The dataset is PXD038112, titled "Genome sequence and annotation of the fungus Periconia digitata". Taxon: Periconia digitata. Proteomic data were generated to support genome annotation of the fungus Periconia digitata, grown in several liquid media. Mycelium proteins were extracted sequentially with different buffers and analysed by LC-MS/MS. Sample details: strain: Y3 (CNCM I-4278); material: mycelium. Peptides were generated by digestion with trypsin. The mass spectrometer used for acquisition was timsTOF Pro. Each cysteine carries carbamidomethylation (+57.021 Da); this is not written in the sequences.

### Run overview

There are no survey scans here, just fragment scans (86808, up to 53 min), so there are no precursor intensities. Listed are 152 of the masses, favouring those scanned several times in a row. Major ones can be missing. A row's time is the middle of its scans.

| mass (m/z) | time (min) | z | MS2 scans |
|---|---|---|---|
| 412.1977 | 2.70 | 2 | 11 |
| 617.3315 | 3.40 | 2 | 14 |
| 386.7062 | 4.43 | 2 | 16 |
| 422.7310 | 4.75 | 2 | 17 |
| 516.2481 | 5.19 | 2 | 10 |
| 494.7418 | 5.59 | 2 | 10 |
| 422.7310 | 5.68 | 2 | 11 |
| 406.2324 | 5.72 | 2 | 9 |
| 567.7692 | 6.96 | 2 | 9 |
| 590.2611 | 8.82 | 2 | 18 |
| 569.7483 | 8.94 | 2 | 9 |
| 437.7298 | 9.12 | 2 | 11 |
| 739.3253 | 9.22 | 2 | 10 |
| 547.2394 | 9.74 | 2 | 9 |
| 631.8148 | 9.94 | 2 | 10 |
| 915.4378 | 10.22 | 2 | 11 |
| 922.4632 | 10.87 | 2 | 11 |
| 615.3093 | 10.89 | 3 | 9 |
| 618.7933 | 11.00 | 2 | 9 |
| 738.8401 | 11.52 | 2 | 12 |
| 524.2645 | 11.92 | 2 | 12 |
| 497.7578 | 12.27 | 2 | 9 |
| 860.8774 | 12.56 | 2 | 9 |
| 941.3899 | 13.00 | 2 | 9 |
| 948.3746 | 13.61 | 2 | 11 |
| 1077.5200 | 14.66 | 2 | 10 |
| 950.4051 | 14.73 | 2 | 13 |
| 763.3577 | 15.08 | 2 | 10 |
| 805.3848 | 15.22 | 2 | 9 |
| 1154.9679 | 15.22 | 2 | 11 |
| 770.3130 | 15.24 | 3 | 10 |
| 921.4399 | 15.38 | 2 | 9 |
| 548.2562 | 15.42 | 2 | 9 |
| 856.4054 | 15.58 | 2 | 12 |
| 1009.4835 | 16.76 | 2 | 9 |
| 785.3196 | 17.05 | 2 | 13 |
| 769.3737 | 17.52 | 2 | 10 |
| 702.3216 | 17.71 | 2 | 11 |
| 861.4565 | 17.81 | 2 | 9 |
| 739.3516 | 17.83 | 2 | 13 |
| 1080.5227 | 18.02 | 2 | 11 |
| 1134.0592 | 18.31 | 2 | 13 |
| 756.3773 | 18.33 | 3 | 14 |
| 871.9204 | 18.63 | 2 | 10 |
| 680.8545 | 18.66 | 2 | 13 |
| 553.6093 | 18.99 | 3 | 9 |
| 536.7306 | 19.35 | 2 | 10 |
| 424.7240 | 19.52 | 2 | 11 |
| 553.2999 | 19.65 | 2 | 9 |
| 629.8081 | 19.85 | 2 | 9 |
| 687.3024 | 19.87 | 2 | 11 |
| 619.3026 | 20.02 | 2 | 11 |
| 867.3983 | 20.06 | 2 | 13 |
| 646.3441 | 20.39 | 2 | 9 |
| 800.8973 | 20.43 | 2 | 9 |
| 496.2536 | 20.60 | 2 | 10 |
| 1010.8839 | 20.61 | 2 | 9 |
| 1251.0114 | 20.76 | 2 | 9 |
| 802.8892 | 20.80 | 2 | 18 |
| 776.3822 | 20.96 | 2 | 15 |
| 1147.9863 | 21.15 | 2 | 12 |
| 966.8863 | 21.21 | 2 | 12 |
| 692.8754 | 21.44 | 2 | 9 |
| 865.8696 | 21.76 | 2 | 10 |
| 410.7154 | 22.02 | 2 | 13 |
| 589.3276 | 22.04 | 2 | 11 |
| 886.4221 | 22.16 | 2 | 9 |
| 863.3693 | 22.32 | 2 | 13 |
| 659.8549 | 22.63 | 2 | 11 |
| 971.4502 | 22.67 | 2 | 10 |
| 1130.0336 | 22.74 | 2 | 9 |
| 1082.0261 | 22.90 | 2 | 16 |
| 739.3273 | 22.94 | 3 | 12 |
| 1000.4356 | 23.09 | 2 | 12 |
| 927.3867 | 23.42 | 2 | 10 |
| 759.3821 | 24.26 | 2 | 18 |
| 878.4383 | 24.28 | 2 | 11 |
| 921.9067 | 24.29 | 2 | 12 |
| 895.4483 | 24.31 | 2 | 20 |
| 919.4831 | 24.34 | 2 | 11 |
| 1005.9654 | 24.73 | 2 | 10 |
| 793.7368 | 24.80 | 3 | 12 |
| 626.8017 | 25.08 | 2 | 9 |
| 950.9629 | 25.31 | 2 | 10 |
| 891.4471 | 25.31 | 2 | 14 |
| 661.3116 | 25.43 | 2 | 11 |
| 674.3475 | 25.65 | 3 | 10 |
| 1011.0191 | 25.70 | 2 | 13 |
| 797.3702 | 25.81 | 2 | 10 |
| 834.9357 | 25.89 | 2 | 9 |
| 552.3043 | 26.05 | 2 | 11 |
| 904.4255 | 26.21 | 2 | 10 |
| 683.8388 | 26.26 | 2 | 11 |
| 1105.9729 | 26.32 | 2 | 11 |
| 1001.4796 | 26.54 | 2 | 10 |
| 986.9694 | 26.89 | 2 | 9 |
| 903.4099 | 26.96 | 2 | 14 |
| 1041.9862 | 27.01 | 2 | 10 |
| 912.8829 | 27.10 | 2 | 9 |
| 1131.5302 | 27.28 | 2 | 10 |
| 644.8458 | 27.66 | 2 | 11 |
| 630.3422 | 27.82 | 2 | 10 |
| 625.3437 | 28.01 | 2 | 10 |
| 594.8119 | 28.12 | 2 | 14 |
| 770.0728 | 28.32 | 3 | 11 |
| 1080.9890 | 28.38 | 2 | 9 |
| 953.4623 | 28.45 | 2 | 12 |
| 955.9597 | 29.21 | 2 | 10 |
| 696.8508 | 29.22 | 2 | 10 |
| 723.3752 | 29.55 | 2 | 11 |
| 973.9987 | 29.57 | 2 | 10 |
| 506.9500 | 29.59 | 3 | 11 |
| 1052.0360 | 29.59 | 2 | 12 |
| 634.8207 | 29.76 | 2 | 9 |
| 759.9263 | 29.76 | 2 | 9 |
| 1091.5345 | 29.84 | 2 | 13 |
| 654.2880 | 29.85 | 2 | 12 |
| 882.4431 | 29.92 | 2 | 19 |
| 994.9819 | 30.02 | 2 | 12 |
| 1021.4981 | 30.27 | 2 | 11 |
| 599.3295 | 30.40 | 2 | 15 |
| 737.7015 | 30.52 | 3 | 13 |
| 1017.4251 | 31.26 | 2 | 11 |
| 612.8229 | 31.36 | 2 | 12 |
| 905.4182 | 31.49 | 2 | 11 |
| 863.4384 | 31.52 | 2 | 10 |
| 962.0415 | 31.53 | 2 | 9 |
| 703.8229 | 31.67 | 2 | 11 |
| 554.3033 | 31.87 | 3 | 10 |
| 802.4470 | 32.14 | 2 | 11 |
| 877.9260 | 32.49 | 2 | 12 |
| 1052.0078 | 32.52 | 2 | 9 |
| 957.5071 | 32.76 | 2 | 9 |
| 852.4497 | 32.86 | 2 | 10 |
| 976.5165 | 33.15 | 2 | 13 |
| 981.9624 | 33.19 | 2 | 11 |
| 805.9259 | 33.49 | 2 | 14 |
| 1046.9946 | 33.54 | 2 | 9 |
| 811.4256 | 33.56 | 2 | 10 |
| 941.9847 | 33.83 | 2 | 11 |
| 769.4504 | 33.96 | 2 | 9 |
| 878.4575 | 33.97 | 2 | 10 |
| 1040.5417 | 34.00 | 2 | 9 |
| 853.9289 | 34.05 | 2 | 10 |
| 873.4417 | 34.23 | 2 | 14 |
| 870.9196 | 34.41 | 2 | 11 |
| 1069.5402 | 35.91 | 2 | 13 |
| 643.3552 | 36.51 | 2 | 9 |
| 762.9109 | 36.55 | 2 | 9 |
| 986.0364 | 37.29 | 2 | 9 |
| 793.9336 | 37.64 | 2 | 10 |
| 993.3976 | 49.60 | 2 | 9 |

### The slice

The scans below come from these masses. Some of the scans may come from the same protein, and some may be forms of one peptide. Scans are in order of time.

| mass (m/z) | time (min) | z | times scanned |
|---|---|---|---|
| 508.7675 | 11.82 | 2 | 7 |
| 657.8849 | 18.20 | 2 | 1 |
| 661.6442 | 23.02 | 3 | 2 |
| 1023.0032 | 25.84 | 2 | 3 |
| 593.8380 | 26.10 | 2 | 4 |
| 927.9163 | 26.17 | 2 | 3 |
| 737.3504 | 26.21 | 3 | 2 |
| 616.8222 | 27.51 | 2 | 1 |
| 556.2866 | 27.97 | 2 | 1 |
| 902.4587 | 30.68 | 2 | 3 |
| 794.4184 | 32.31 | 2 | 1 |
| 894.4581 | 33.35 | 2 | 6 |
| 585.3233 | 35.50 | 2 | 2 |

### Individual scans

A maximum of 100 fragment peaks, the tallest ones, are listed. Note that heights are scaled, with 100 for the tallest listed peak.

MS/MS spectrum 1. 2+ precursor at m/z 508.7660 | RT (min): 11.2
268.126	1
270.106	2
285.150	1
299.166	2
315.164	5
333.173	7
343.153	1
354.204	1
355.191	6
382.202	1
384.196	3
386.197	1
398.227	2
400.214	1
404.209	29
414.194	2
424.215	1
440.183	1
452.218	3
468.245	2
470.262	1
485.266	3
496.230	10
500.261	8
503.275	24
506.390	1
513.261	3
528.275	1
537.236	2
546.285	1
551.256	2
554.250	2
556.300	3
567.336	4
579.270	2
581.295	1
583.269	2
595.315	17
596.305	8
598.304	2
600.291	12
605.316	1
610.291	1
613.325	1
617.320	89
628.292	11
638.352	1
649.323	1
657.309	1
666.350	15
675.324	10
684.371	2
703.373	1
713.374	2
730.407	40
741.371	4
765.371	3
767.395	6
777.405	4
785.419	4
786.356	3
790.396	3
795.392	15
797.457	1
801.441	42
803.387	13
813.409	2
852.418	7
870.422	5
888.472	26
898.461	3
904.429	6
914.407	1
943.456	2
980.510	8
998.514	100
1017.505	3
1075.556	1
Peaks accounted for: b3-NH3 at 270.106; y3-H2O at 315.164; y3 at 333.173; b4-H2O at 382.202; y4-H2O at 386.197; b4 at 400.214; y4 at 404.209; int(NVAE) at 414.194; y5-H2O at 485.266; precursor-NH3^2 at 500.261; y5 at 503.275; b6-H2O at 595.315; b6-NH3 at 596.305; y6-NH3 at 600.291; b6 at 613.325; y6 at 617.320; b7-H2O at 666.350; b7 at 684.371; y7-NH3 at 713.374; y7 at 730.407; b8-H2O at 795.392; y8 at 801.441; b8 at 813.409; b9-H2O at 852.418; b9 at 870.422; y9 at 888.472
Possible sequences:
- QSAINVAEGK, very high
Looks chimeric with: LTQEEIER, 2+, precursor 509.26. Ions: y4 at 546.285; y5 at 675.324; y6 at 803.387; y7 at 904.429

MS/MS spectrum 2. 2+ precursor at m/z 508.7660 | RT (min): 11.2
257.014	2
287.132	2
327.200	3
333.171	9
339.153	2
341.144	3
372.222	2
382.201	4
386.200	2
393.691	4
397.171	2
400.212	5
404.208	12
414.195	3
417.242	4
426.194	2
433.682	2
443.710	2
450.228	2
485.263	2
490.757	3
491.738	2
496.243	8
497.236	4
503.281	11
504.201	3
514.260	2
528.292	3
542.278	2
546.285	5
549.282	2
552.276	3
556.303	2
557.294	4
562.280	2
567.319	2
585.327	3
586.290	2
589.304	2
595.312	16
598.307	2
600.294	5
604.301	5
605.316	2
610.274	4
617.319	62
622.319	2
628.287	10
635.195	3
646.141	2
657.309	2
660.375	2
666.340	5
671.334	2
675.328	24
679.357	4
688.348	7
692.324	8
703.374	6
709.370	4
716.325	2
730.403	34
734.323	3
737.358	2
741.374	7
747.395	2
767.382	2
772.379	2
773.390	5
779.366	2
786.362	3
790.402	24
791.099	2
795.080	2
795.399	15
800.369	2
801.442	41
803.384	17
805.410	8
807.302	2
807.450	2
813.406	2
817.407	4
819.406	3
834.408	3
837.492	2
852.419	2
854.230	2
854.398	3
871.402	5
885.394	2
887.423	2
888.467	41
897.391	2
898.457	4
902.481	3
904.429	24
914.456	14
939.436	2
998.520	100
Same precursor as scan 1 and at about the same time. Shared peaks include scan 1's b8, y3, y4, y5, y6, y7, y8 and y9.
Peaks accounted for: b3 at 287.132; int(INV) at 327.200; y3 at 333.171; a4 at 372.222; b4-H2O at 382.201; y4-H2O at 386.200; b4 at 400.212; y4 at 404.208; int(NVAE) at 414.195; y5-H2O at 485.263; b5-H2O at 496.243; b5-NH3 at 497.236; y5 at 503.281; b5 at 514.260; b6-H2O at 595.312; y6-NH3 at 600.294; y6 at 617.319; b7-H2O at 666.340; y7 at 730.403; b8-H2O at 795.399; y8 at 801.442; b8 at 813.406; b9-H2O at 852.419; y9 at 888.467
Possible sequences:
- QSAINVAEGK, very high
Looks chimeric with: LTQEEIER, 2+, precursor 509.26. Ions: y3 at 417.242; y4 at 546.285; y5 at 675.328; y6 at 803.384; y7 at 904.429

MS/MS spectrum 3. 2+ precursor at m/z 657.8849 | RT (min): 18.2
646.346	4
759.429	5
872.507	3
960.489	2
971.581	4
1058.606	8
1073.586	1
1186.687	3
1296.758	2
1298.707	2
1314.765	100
Peaks accounted for: y6 at 646.346; y7 at 759.429; y8 at 872.507; y9 at 971.581; y10 at 1058.606; y11 at 1186.687; precursor at 1314.765
Possible sequences:
- KQSVILASEALR, very high

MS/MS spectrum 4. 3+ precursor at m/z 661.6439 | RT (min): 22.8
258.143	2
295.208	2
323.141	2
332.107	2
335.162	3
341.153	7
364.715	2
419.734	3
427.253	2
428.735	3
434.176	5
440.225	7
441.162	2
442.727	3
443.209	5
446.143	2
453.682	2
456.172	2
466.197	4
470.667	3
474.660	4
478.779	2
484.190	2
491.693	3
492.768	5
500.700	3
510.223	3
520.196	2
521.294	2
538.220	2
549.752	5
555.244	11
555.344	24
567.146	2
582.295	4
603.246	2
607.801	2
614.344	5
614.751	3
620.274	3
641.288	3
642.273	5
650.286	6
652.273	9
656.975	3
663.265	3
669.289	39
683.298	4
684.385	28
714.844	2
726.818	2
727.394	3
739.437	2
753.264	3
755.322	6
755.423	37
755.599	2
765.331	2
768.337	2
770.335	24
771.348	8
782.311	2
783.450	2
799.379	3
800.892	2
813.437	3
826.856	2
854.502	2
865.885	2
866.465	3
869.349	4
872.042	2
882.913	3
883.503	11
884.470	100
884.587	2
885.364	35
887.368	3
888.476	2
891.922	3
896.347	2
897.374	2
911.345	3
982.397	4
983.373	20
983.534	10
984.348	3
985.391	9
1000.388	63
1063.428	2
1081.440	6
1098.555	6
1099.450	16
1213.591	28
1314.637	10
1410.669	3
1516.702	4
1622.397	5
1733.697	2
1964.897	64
Peaks accounted for: b3-H2O at 295.208; y3-H2O at 323.141; int(DDT) at 332.107; y3 at 341.153; int(LAEL) at 427.253; y8-H2O^2 at 434.176; y4 at 440.225; int(AELE) at 443.209; int(NDVH) at 466.197; y9-H2O^2 at 491.693; y9^2 at 500.700; y5-NH3 at 538.220; y5 at 555.244; b5 at 555.344; y11^2 at 614.751; y6-NH3 at 652.273; y6 at 669.289; b6 at 684.385; b13^2 at 714.844; b7 at 755.423; y7 at 770.335; y15-H2O^2 at 826.856; b8-H2O at 866.465; b8 at 884.470; y8 at 885.364; y9-NH3 at 983.373; b9 at 983.534; y9 at 1000.388; y10-H2O at 1081.440; b10 at 1098.555; y10 at 1099.450; b11 at 1213.591; b12 at 1314.637; b13-H2O at 1410.669
Possible sequences:
- KLAELEAEVDDTNDVHNA, very high

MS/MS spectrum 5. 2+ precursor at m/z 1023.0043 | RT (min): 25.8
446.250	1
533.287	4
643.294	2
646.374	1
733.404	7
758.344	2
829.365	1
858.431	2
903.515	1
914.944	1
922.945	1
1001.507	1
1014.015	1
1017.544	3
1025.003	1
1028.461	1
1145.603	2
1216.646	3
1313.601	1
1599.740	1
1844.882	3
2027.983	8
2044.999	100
Peaks accounted for: y4 at 446.250; y5 at 533.287; b6 at 643.294; y6 at 646.374; y7 at 733.404; b7 at 758.344; b8 at 829.365; y17^2 at 858.431; y9 at 903.515; y18^2 at 922.945; precursor-H2O^2 at 1014.015; y10 at 1017.544; b10 at 1028.461; y11 at 1145.603; y12 at 1216.646; b16 at 1599.740; y18 at 1844.882; precursor at 2044.999
Possible sequences:
- SIEQGQDAAQNAVSLSVAEK, very high

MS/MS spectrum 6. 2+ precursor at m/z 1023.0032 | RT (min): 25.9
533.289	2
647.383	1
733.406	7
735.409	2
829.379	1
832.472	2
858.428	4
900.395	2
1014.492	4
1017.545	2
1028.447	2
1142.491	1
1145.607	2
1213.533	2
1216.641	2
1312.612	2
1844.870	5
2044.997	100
Same precursor as scan 5 and at about the same time. Shared peaks include scan 5's b10, y5, y7, y10, y11, y12, y17^2 and y18.
Peaks accounted for: y5 at 533.289; y7 at 733.406; b8 at 829.379; y8 at 832.472; y17^2 at 858.428; b9 at 900.395; precursor-NH3^2 at 1014.492; y10 at 1017.545; b10 at 1028.447; b11 at 1142.491; y11 at 1145.607; b12 at 1213.533; y12 at 1216.641; b13 at 1312.612; y18 at 1844.870; precursor at 2044.997
Possible sequences:
- SIEQGQDAAQNAVSLSVAEK, high

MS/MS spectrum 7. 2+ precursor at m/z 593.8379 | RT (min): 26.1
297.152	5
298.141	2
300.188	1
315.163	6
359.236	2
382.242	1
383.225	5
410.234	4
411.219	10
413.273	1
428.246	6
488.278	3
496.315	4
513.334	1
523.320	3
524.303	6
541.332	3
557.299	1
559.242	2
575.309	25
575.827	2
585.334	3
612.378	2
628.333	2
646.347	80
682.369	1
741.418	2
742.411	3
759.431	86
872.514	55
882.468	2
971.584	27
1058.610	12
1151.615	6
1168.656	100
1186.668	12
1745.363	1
Against scan 3, the neutral mass is about 128.09 Da lighter. The peaks in common include that scan's y6, y7, y8, y9 and y10.
Peaks accounted for: b3-H2O at 297.152; b3-NH3 at 298.141; int(SVI) at 300.188; b3 at 315.163; y3 at 359.236; b4-H2O at 410.234; b4-NH3 at 411.219; int(SVIL) at 413.273; b4 at 428.246; y4 at 488.278; a5 at 513.334; b5-H2O at 523.320; b5-NH3 at 524.303; b5 at 541.332; y5-H2O at 557.299; y5 at 575.309; y6-H2O at 628.333; y6 at 646.347; b7-NH3 at 682.369; y7-H2O at 741.418; y7-NH3 at 742.411; y7 at 759.431; y8 at 872.514; y9 at 971.584; y10 at 1058.610; precursor at 1186.668
Possible sequences:
- QSVILASEALR, very high

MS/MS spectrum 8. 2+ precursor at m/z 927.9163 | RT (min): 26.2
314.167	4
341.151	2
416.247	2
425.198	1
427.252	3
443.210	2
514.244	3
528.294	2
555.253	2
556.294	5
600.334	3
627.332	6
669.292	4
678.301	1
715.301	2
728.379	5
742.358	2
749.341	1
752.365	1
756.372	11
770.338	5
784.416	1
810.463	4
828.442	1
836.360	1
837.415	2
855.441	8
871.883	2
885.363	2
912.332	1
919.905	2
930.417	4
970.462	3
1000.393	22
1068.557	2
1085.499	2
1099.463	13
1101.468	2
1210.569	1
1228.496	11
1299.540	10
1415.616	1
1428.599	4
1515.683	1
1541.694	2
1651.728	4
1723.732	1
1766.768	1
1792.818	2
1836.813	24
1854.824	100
Against scan 4, the neutral mass is about 128.09 Da lighter. Shared peaks include that scan's y3, y5, y6, y7, y8, y9 and y10. Shifted by that mass: scan 4's b5 to 427.252 (b4 here), b6 to 556.294 (b5 here), b7 to 627.332 (b6 here), b8 to 756.372 (b7 here), b9 to 855.441 (b8 here).
Peaks accounted for: b3 at 314.167; y3 at 341.151; b4 at 427.252; int(AELE) at 443.210; y5 at 555.253; b5 at 556.294; b6 at 627.332; y6 at 669.292; a7 at 728.379; b7 at 756.372; y7 at 770.338; b8-H2O at 837.415; b8 at 855.441; y8 at 885.363; b9 at 970.462; y9 at 1000.393; b10 at 1085.499; y10 at 1099.463; y11 at 1228.496; y12 at 1299.540; b13 at 1415.616; y13 at 1428.599; y14 at 1541.694; b15 at 1651.728; y16-H2O at 1723.732; precursor at 1854.824
Possible sequences:
- LAELEAEVDDTNDVHNA, very high

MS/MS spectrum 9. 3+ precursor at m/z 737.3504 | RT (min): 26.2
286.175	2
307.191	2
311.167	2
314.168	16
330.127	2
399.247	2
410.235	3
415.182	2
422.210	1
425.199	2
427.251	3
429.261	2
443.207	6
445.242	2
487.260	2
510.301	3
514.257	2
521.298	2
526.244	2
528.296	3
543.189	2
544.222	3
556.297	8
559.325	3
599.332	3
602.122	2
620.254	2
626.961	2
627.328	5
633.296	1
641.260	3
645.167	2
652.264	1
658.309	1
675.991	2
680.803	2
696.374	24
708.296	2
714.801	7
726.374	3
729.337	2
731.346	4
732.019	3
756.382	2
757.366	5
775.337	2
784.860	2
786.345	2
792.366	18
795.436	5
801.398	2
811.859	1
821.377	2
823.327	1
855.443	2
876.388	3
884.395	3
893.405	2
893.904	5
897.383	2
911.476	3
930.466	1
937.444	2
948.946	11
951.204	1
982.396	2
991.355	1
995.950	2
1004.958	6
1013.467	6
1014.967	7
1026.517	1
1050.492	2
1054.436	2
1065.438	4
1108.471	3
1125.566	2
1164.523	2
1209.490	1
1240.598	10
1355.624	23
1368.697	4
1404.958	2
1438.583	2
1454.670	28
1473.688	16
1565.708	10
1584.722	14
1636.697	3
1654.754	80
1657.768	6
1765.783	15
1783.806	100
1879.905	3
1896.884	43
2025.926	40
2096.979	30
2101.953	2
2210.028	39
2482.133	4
Against scan 8, this peptide measures about 355.21 Da heavier. Recurring here: that scan's b3, b4, b5, b6, b7 and b8. Shifted by that mass: that scan's y3 to 696.374 (y6 here), y7 to 1125.566 (y10 here), y8 to 1240.598 (y11 here), y9 to 1355.624 (y12 here), y10 to 1454.670 (y13 here).
Peaks accounted for: a3 at 286.175; b3 at 314.168; int(EAE) at 330.127; int(AEVD) at 415.182; int(VHNA) at 422.210; b4 at 427.251; b5 at 556.297; y5 at 559.325; b6 at 627.328; y6 at 696.374; precursor-H2O^3 at 731.346; b7 at 756.382; y14^2 at 792.366; y7 at 795.436; b8 at 855.443; y17^2 at 948.946; y18-NH3^2 at 1004.958; y18^2 at 1013.467; y10 at 1125.566; y11 at 1240.598; y12 at 1355.624; y13 at 1454.670; y14-H2O at 1565.708; y15 at 1654.754; b16 at 1765.783; y16 at 1783.806; y17 at 1896.884; y18 at 2025.926; y19 at 2096.979
Possible sequences:
- LAELEAEVDDTNDVHNAINK, very high
Looks chimeric with: NPVVELDGDEMTR, 2+, precursor 737.84. Ions: b4 at 410.235; y6 at 708.296; y7 at 823.327; y10 at 1164.523

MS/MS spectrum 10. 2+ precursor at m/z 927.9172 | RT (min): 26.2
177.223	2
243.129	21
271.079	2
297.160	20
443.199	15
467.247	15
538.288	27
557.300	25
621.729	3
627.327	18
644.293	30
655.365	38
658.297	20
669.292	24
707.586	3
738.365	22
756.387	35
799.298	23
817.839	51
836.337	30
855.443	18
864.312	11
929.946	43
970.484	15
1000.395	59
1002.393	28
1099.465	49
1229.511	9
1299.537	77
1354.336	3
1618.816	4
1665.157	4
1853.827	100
Same precursor as scan 8 and at about the same time. Recurring here: scan 8's b6, b7, b8, b9, y6, y9, y10 and y12.
Peaks accounted for: b5-H2O at 538.288; b6 at 627.327; y6 at 669.292; b7-H2O at 738.365; b7 at 756.387; b8 at 855.443; b9 at 970.484; y9 at 1000.395; y10 at 1099.465; y12 at 1299.537
Possible sequences:
- LAELEAEVDDTNDVHNA, high

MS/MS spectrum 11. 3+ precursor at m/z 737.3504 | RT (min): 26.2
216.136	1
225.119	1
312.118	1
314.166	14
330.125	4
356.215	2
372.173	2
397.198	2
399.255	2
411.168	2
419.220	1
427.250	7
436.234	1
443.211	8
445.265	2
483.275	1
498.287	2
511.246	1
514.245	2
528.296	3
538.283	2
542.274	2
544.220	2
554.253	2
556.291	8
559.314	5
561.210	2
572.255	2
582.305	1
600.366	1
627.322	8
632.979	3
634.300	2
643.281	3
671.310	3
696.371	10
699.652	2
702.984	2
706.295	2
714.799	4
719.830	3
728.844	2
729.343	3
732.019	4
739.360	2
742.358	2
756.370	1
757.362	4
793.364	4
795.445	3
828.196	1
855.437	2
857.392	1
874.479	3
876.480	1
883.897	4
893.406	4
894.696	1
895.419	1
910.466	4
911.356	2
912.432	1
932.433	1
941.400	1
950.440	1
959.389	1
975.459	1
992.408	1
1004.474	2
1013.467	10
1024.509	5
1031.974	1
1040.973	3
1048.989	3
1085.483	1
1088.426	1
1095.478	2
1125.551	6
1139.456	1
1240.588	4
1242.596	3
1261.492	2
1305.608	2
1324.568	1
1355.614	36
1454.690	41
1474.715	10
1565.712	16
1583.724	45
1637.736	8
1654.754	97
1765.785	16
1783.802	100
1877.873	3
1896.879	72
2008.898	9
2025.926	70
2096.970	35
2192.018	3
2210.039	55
Same precursor as scan 9 and at about the same time. Shared peaks include scan 9's y12, y13, y15, y16, y17, y18, y18^2 and y19.
Peaks accounted for: int(EAE-H2O) at 312.118; b3 at 314.166; int(EAE) at 330.125; int(ELE) at 372.173; a4 at 399.255; b4 at 427.250; int(AELE) at 443.211; y4 at 445.265; a5 at 528.296; b5-H2O at 538.283; b5 at 556.291; y5 at 559.314; b6 at 627.322; y6 at 696.371; b7 at 756.370; y7 at 795.445; b8 at 855.437; y16-NH3^2 at 883.897; y8 at 910.466; b18^2 at 975.459; y18-H2O^2 at 1004.474; y18^2 at 1013.467; y9 at 1024.509; y19^2 at 1048.989; b10 at 1085.483; y10 at 1125.551; y11 at 1240.588; y12 at 1355.614; y13 at 1454.690; y14-H2O at 1565.712; y14 at 1583.724; y15-NH3 at 1637.736; y15 at 1654.754; b16 at 1765.785; y16 at 1783.802; y17 at 1896.879; y18-NH3 at 2008.898; y18 at 2025.926; y19 at 2096.970; precursor at 2210.039
Possible sequences:
- LAELEAEVDDTNDVHNAINK, very high

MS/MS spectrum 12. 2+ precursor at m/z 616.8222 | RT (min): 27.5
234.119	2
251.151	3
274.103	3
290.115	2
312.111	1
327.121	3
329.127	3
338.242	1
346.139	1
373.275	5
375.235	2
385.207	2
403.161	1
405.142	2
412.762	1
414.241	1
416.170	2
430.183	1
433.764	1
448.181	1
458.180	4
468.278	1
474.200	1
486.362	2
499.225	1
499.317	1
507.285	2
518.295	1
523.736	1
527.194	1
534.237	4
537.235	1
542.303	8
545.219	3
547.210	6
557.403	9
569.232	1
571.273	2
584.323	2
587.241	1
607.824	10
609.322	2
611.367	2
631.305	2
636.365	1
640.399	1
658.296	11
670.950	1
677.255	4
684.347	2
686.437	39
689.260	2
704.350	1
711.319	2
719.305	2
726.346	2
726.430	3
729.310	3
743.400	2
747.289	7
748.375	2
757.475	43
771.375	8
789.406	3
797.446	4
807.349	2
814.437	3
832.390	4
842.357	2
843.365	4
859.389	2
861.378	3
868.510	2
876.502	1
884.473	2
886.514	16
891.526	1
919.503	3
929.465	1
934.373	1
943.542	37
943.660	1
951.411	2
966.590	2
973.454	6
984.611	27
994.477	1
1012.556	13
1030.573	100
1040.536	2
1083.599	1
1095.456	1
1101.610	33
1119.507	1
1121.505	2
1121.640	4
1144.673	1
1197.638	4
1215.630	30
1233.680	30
Peaks accounted for: int(SGE) at 274.103; b3 at 290.115; b4-H2O at 329.127; y3 at 373.275; int(AEAI) at 385.207; y4 at 486.362; y10-NH3^2 at 507.285; y11-H2O^2 at 542.303; b6 at 547.210; y5 at 557.403; precursor-H2O^2 at 607.824; y6 at 686.437; b8 at 747.289; y7 at 757.475; b9-H2O at 842.357; y8-H2O at 868.510; y8 at 886.514; y9 at 943.542; b10 at 973.454; y10-H2O at 1012.556; y10 at 1030.573; y11-H2O at 1083.599; y11 at 1101.610
Possible sequences:
- MASGEAEAILLK, very high

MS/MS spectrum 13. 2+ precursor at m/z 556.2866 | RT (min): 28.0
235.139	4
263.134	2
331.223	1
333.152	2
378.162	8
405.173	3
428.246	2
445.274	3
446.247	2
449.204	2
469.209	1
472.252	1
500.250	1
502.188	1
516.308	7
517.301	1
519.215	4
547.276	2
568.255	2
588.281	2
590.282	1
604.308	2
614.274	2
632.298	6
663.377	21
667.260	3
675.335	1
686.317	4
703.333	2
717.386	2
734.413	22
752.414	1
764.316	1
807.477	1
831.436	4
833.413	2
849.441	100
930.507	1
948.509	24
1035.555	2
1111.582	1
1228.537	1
Peaks accounted for: a2 at 235.139; b2 at 263.134; int(FAN) at 333.152; b3 at 378.162; int(DAFA) at 405.173; y4-NH3 at 428.246; y4 at 445.274; b4 at 449.204; y5 at 516.308; precursor-H2O^2 at 547.276; y6 at 663.377; y7-NH3 at 717.386; y7 at 734.413; b7-NH3 at 764.316; y8-H2O at 831.436; y8 at 849.441; y9-H2O at 930.507; y9 at 948.509
Possible sequences:
- YVDAFANLAK, very high

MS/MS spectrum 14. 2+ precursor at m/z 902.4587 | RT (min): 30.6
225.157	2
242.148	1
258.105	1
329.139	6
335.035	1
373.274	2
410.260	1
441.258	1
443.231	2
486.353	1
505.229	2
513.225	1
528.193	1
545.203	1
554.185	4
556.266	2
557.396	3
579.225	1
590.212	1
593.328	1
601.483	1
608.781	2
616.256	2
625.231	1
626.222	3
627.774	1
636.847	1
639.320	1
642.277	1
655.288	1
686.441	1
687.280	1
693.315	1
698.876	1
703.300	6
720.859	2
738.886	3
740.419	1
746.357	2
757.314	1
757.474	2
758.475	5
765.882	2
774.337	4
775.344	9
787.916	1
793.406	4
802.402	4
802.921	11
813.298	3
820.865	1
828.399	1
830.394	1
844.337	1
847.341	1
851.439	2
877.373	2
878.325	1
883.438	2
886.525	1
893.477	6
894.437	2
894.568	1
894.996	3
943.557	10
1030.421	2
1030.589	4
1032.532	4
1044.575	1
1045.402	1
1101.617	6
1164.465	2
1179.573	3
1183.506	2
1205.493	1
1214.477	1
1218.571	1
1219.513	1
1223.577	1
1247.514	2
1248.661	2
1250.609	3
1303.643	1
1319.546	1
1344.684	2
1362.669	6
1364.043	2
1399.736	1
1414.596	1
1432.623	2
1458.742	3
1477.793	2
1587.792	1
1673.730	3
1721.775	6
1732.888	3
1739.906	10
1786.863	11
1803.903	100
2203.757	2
Relative to scan 12, the neutral mass is about 571.27 Da heavier. Recurring here: that scan's y4, y5, y6, y7, y8, y9, y10 and y11.
Peaks accounted for: int(GEA) at 258.105; b3 at 329.139; y3 at 373.274; y4 at 486.353; b5 at 556.266; y5 at 557.396; y6 at 686.441; b6 at 703.300; b7-NH3 at 757.314; y7 at 757.474; b7 at 774.337; y15-H2O^2 at 793.406; y15^2 at 802.402; b8-NH3 at 844.337; y8 at 886.525; y9 at 943.557; b10-NH3 at 1030.421; y10 at 1030.589; y11 at 1101.617; b12-CH4SO at 1183.506; a12 at 1219.513; b12 at 1247.514; y12 at 1248.661; y13-H2O at 1344.684; y13 at 1362.669; b14-NH3 at 1414.596; y14-NH3 at 1458.742; y16 at 1732.888; precursor at 1803.903
Possible sequences:
- AEQINM(ox)ASGEAEAILLK, very high

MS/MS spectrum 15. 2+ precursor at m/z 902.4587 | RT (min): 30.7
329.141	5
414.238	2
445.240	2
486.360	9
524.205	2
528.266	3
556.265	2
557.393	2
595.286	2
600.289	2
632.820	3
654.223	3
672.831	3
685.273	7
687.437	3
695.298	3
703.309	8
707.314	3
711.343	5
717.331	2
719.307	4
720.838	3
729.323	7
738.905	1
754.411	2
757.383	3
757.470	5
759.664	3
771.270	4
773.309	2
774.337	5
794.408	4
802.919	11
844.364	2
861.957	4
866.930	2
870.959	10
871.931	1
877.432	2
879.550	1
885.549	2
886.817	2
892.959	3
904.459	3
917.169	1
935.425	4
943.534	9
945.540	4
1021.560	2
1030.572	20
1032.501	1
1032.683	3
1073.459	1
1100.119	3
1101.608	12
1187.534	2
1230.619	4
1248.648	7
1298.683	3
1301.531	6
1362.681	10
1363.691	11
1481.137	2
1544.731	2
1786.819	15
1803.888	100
The same precursor as scan 14 and at about the same time. Recurring here: scan 14's b7, y4, y5, y7, y10, y11, y12 and y13.
Peaks accounted for: b3 at 329.141; y4 at 486.360; b5 at 556.265; y5 at 557.393; y13-H2O^2 at 672.831; b6 at 703.309; y7 at 757.470; b7 at 774.337; b8-NH3 at 844.364; y16^2 at 866.930; y9 at 943.534; y10 at 1030.572; y11 at 1101.608; y12-H2O at 1230.619; y12 at 1248.648; y13-CH4SO at 1298.683; b13-NH3 at 1301.531; y13 at 1362.681; y13 iso1 at 1363.691; b15 at 1544.731; precursor at 1803.888
Possible sequences:
- AEQINM(ox)ASGEAEAILLK, very high

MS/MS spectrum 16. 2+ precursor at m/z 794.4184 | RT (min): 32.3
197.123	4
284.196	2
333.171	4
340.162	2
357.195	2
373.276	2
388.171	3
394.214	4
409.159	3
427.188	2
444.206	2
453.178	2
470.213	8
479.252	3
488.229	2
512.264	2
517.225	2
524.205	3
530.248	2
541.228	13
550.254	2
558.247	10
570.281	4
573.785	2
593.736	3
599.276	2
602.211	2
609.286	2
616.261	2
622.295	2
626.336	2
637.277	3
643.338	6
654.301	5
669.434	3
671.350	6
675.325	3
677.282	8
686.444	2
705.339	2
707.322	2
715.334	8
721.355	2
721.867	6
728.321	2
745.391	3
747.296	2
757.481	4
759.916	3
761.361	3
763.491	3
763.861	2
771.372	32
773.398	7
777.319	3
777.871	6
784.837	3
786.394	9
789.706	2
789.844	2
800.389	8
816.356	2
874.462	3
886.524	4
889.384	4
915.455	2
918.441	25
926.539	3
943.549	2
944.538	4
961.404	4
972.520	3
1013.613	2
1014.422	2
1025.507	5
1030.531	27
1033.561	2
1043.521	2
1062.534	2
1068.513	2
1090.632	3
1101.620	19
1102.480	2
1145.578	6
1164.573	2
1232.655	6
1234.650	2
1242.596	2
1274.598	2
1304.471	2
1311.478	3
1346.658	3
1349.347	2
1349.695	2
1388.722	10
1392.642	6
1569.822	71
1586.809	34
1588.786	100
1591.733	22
Relative to scan 12, the neutral mass is about 355.19 Da heavier. The peaks in common include scan 12's y6, y7, y8, y9 and y11. Shifted by that mass: scan 12's b8 to 1102.480 (b11 here).
Peaks accounted for: y6 at 686.444; y7 at 757.481; y8 at 886.524; y9 at 943.549; b10-NH3 at 1014.422; y11 at 1101.620; b11 at 1102.480; y12 at 1232.655
Possible sequences:
- QINMASGEAEAILLK, high

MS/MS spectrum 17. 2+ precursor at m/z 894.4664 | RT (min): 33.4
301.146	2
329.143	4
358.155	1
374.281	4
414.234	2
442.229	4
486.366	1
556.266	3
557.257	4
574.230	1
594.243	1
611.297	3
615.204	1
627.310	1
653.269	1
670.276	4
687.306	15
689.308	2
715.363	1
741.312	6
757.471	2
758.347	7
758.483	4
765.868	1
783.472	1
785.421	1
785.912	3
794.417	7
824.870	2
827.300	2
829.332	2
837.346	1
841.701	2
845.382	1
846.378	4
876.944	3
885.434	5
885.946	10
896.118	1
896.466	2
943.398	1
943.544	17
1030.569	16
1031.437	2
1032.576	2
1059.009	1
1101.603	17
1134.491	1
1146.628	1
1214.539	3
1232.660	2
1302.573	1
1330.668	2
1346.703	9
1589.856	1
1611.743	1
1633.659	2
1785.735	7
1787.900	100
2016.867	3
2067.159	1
Against scan 14, this peptide measures about 15.98 Da lighter. The peaks in common include scan 14's b3, b5, y7, y9, y10 and y11. Moved by the same mass, divided by the ion's charge: that scan's b6 to 687.306, b7 to 758.347, y12 to 1232.660, y13 to 1346.703, y15^2 to 794.417.
Peaks accounted for: a3 at 301.146; b3 at 329.143; a4 at 414.234; b4 at 442.229; y4 at 486.366; b5 at 556.266; b6-NH3 at 670.276; b6 at 687.306; b7-NH3 at 741.312; y7 at 757.471; b7 at 758.347; y15-H2O^2 at 785.421; y15-NH3^2 at 785.912; y15^2 at 794.417; b8 at 845.382; precursor-NH3^2 at 885.946; y9 at 943.544; y10 at 1030.569; b10 at 1031.437; y11 at 1101.603; y12 at 1232.660; b13 at 1302.573; y13 at 1346.703; precursor at 1787.900
Possible sequences:
- AEQINMASGEAEAILLK, very high

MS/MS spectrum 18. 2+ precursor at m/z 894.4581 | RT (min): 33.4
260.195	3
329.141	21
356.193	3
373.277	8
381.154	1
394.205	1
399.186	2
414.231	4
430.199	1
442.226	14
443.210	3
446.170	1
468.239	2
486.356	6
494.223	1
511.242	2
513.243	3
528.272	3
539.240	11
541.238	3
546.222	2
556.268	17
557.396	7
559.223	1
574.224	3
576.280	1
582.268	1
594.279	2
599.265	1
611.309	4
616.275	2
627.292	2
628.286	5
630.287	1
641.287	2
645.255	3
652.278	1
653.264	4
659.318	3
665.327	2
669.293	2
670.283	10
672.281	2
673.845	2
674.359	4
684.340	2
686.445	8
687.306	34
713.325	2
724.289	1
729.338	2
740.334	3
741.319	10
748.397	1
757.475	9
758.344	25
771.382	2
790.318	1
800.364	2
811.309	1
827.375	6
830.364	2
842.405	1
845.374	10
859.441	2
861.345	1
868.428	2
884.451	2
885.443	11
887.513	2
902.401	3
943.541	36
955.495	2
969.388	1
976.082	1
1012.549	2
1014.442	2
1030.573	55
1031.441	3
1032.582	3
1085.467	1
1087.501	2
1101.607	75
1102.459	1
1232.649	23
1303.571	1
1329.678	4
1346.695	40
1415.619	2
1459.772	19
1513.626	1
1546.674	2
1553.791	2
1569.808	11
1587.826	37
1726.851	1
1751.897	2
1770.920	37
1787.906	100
The same precursor as scan 17 and at about the same time. The peaks in common include scan 17's b10, y4, y7, y9, y10, y11, y12 and y13.
Peaks accounted for: y2 at 260.195; b3 at 329.141; int(QIN) at 356.193; y3 at 373.277; a4 at 414.231; b4 at 442.226; y4 at 486.356; a5 at 528.272; b5-NH3 at 539.240; b5 at 556.268; y5 at 557.396; y13-NH3^2 at 665.327; b6-H2O at 669.293; b6-NH3 at 670.283; y13^2 at 673.845; y6 at 686.445; b6 at 687.306; b7-H2O at 740.334; b7-NH3 at 741.319; y7 at 757.475; b7 at 758.344; b8-H2O at 827.375; b8 at 845.374; precursor-H2O^2 at 885.443; b9 at 902.401; y9 at 943.541; y10-H2O at 1012.549; y10 at 1030.573; b10 at 1031.441; b11-NH3 at 1085.467; y11 at 1101.607; b11 at 1102.459; y12 at 1232.649; y13-NH3 at 1329.678; y13 at 1346.695; b14 at 1415.619; y14 at 1459.772; y15-H2O at 1569.808; y15 at 1587.826; precursor at 1787.906
Possible sequences:
- AEQINMASGEAEAILLK, very high

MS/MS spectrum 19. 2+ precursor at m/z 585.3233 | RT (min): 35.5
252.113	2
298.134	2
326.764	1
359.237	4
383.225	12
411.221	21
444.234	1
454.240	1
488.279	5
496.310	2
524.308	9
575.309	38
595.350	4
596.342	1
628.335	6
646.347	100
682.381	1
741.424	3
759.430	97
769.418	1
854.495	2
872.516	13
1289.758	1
Relative to scan 7, this peptide measures about 17.03 Da lighter. Shared peaks include scan 7's y3, y4, y5, y6, y7 and y8. Moved by the same mass: scan 7's b3 to 298.134, b4 to 411.221, b5 to 524.308.
Peaks accounted for: b3 at 298.134; y3 at 359.237; a4 at 383.225; b4 at 411.221; y4 at 488.279; a5 at 496.310; b5 at 524.308; y5 at 575.309; b6 at 595.350; y6-H2O at 628.335; y6 at 646.347; b7 at 682.381; y7-H2O at 741.424; y7 at 759.430; y8-H2O at 854.495; y8 at 872.516
Possible sequences:
- (pyro)-QSVILASEALR, very high

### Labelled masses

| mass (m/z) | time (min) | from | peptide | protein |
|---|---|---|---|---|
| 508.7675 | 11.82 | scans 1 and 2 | QSAINVAEGK | Band 7 domain-containing protein (A0A9W4XDM8) |
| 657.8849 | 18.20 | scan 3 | KQSVILASEALR | Band 7 domain-containing protein (A0A9W4XDM8) |
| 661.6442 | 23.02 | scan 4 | KLAELEAEVDDTNDVHNA | Band 7 domain-containing protein (A0A9W4XDM8) |
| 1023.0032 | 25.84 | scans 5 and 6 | SIEQGQDAAQNAVSLSVAEK | Band 7 domain-containing protein (A0A9W4XDM8) |
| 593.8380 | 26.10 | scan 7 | QSVILASEALR | Band 7 domain-containing protein (A0A9W4XDM8) |
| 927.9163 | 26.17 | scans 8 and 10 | LAELEAEVDDTNDVHNA | Band 7 domain-containing protein (A0A9W4XDM8) |
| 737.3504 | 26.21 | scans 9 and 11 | LAELEAEVDDTNDVHNAINK | Band 7 domain-containing protein (A0A9W4XDM8) |
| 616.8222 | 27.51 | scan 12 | MASGEAEAILLK | Band 7 domain-containing protein (A0A9W4XDM8) |
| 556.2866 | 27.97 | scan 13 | YVDAFANLAK | Band 7 domain-containing protein (A0A9W4XDM8) |
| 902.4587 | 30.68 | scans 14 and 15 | AEQINM(ox)ASGEAEAILLK | Band 7 domain-containing protein (A0A9W4XDM8) |
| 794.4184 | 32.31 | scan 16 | QINMASGEAEAILLK | Band 7 domain-containing protein (A0A9W4XDM8) |
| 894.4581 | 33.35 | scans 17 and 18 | AEQINMASGEAEAILLK | Band 7 domain-containing protein (A0A9W4XDM8) |
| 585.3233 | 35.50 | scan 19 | (pyro)-QSVILASEALR | Band 7 domain-containing protein (A0A9W4XDM8) |

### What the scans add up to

- Scans 1, 2, 3, 4, 5, 6, 7, 8, 9, 10, 11, 12, 13, 14, 15, 16, 17, 18 and 19: 11 peptides of Band 7 domain-containing protein (PDIGIT_LOCUS1029, A0A9W4XDM8). These scans cover residues 255-293, 307-336 and 388-408 of its 417 residues.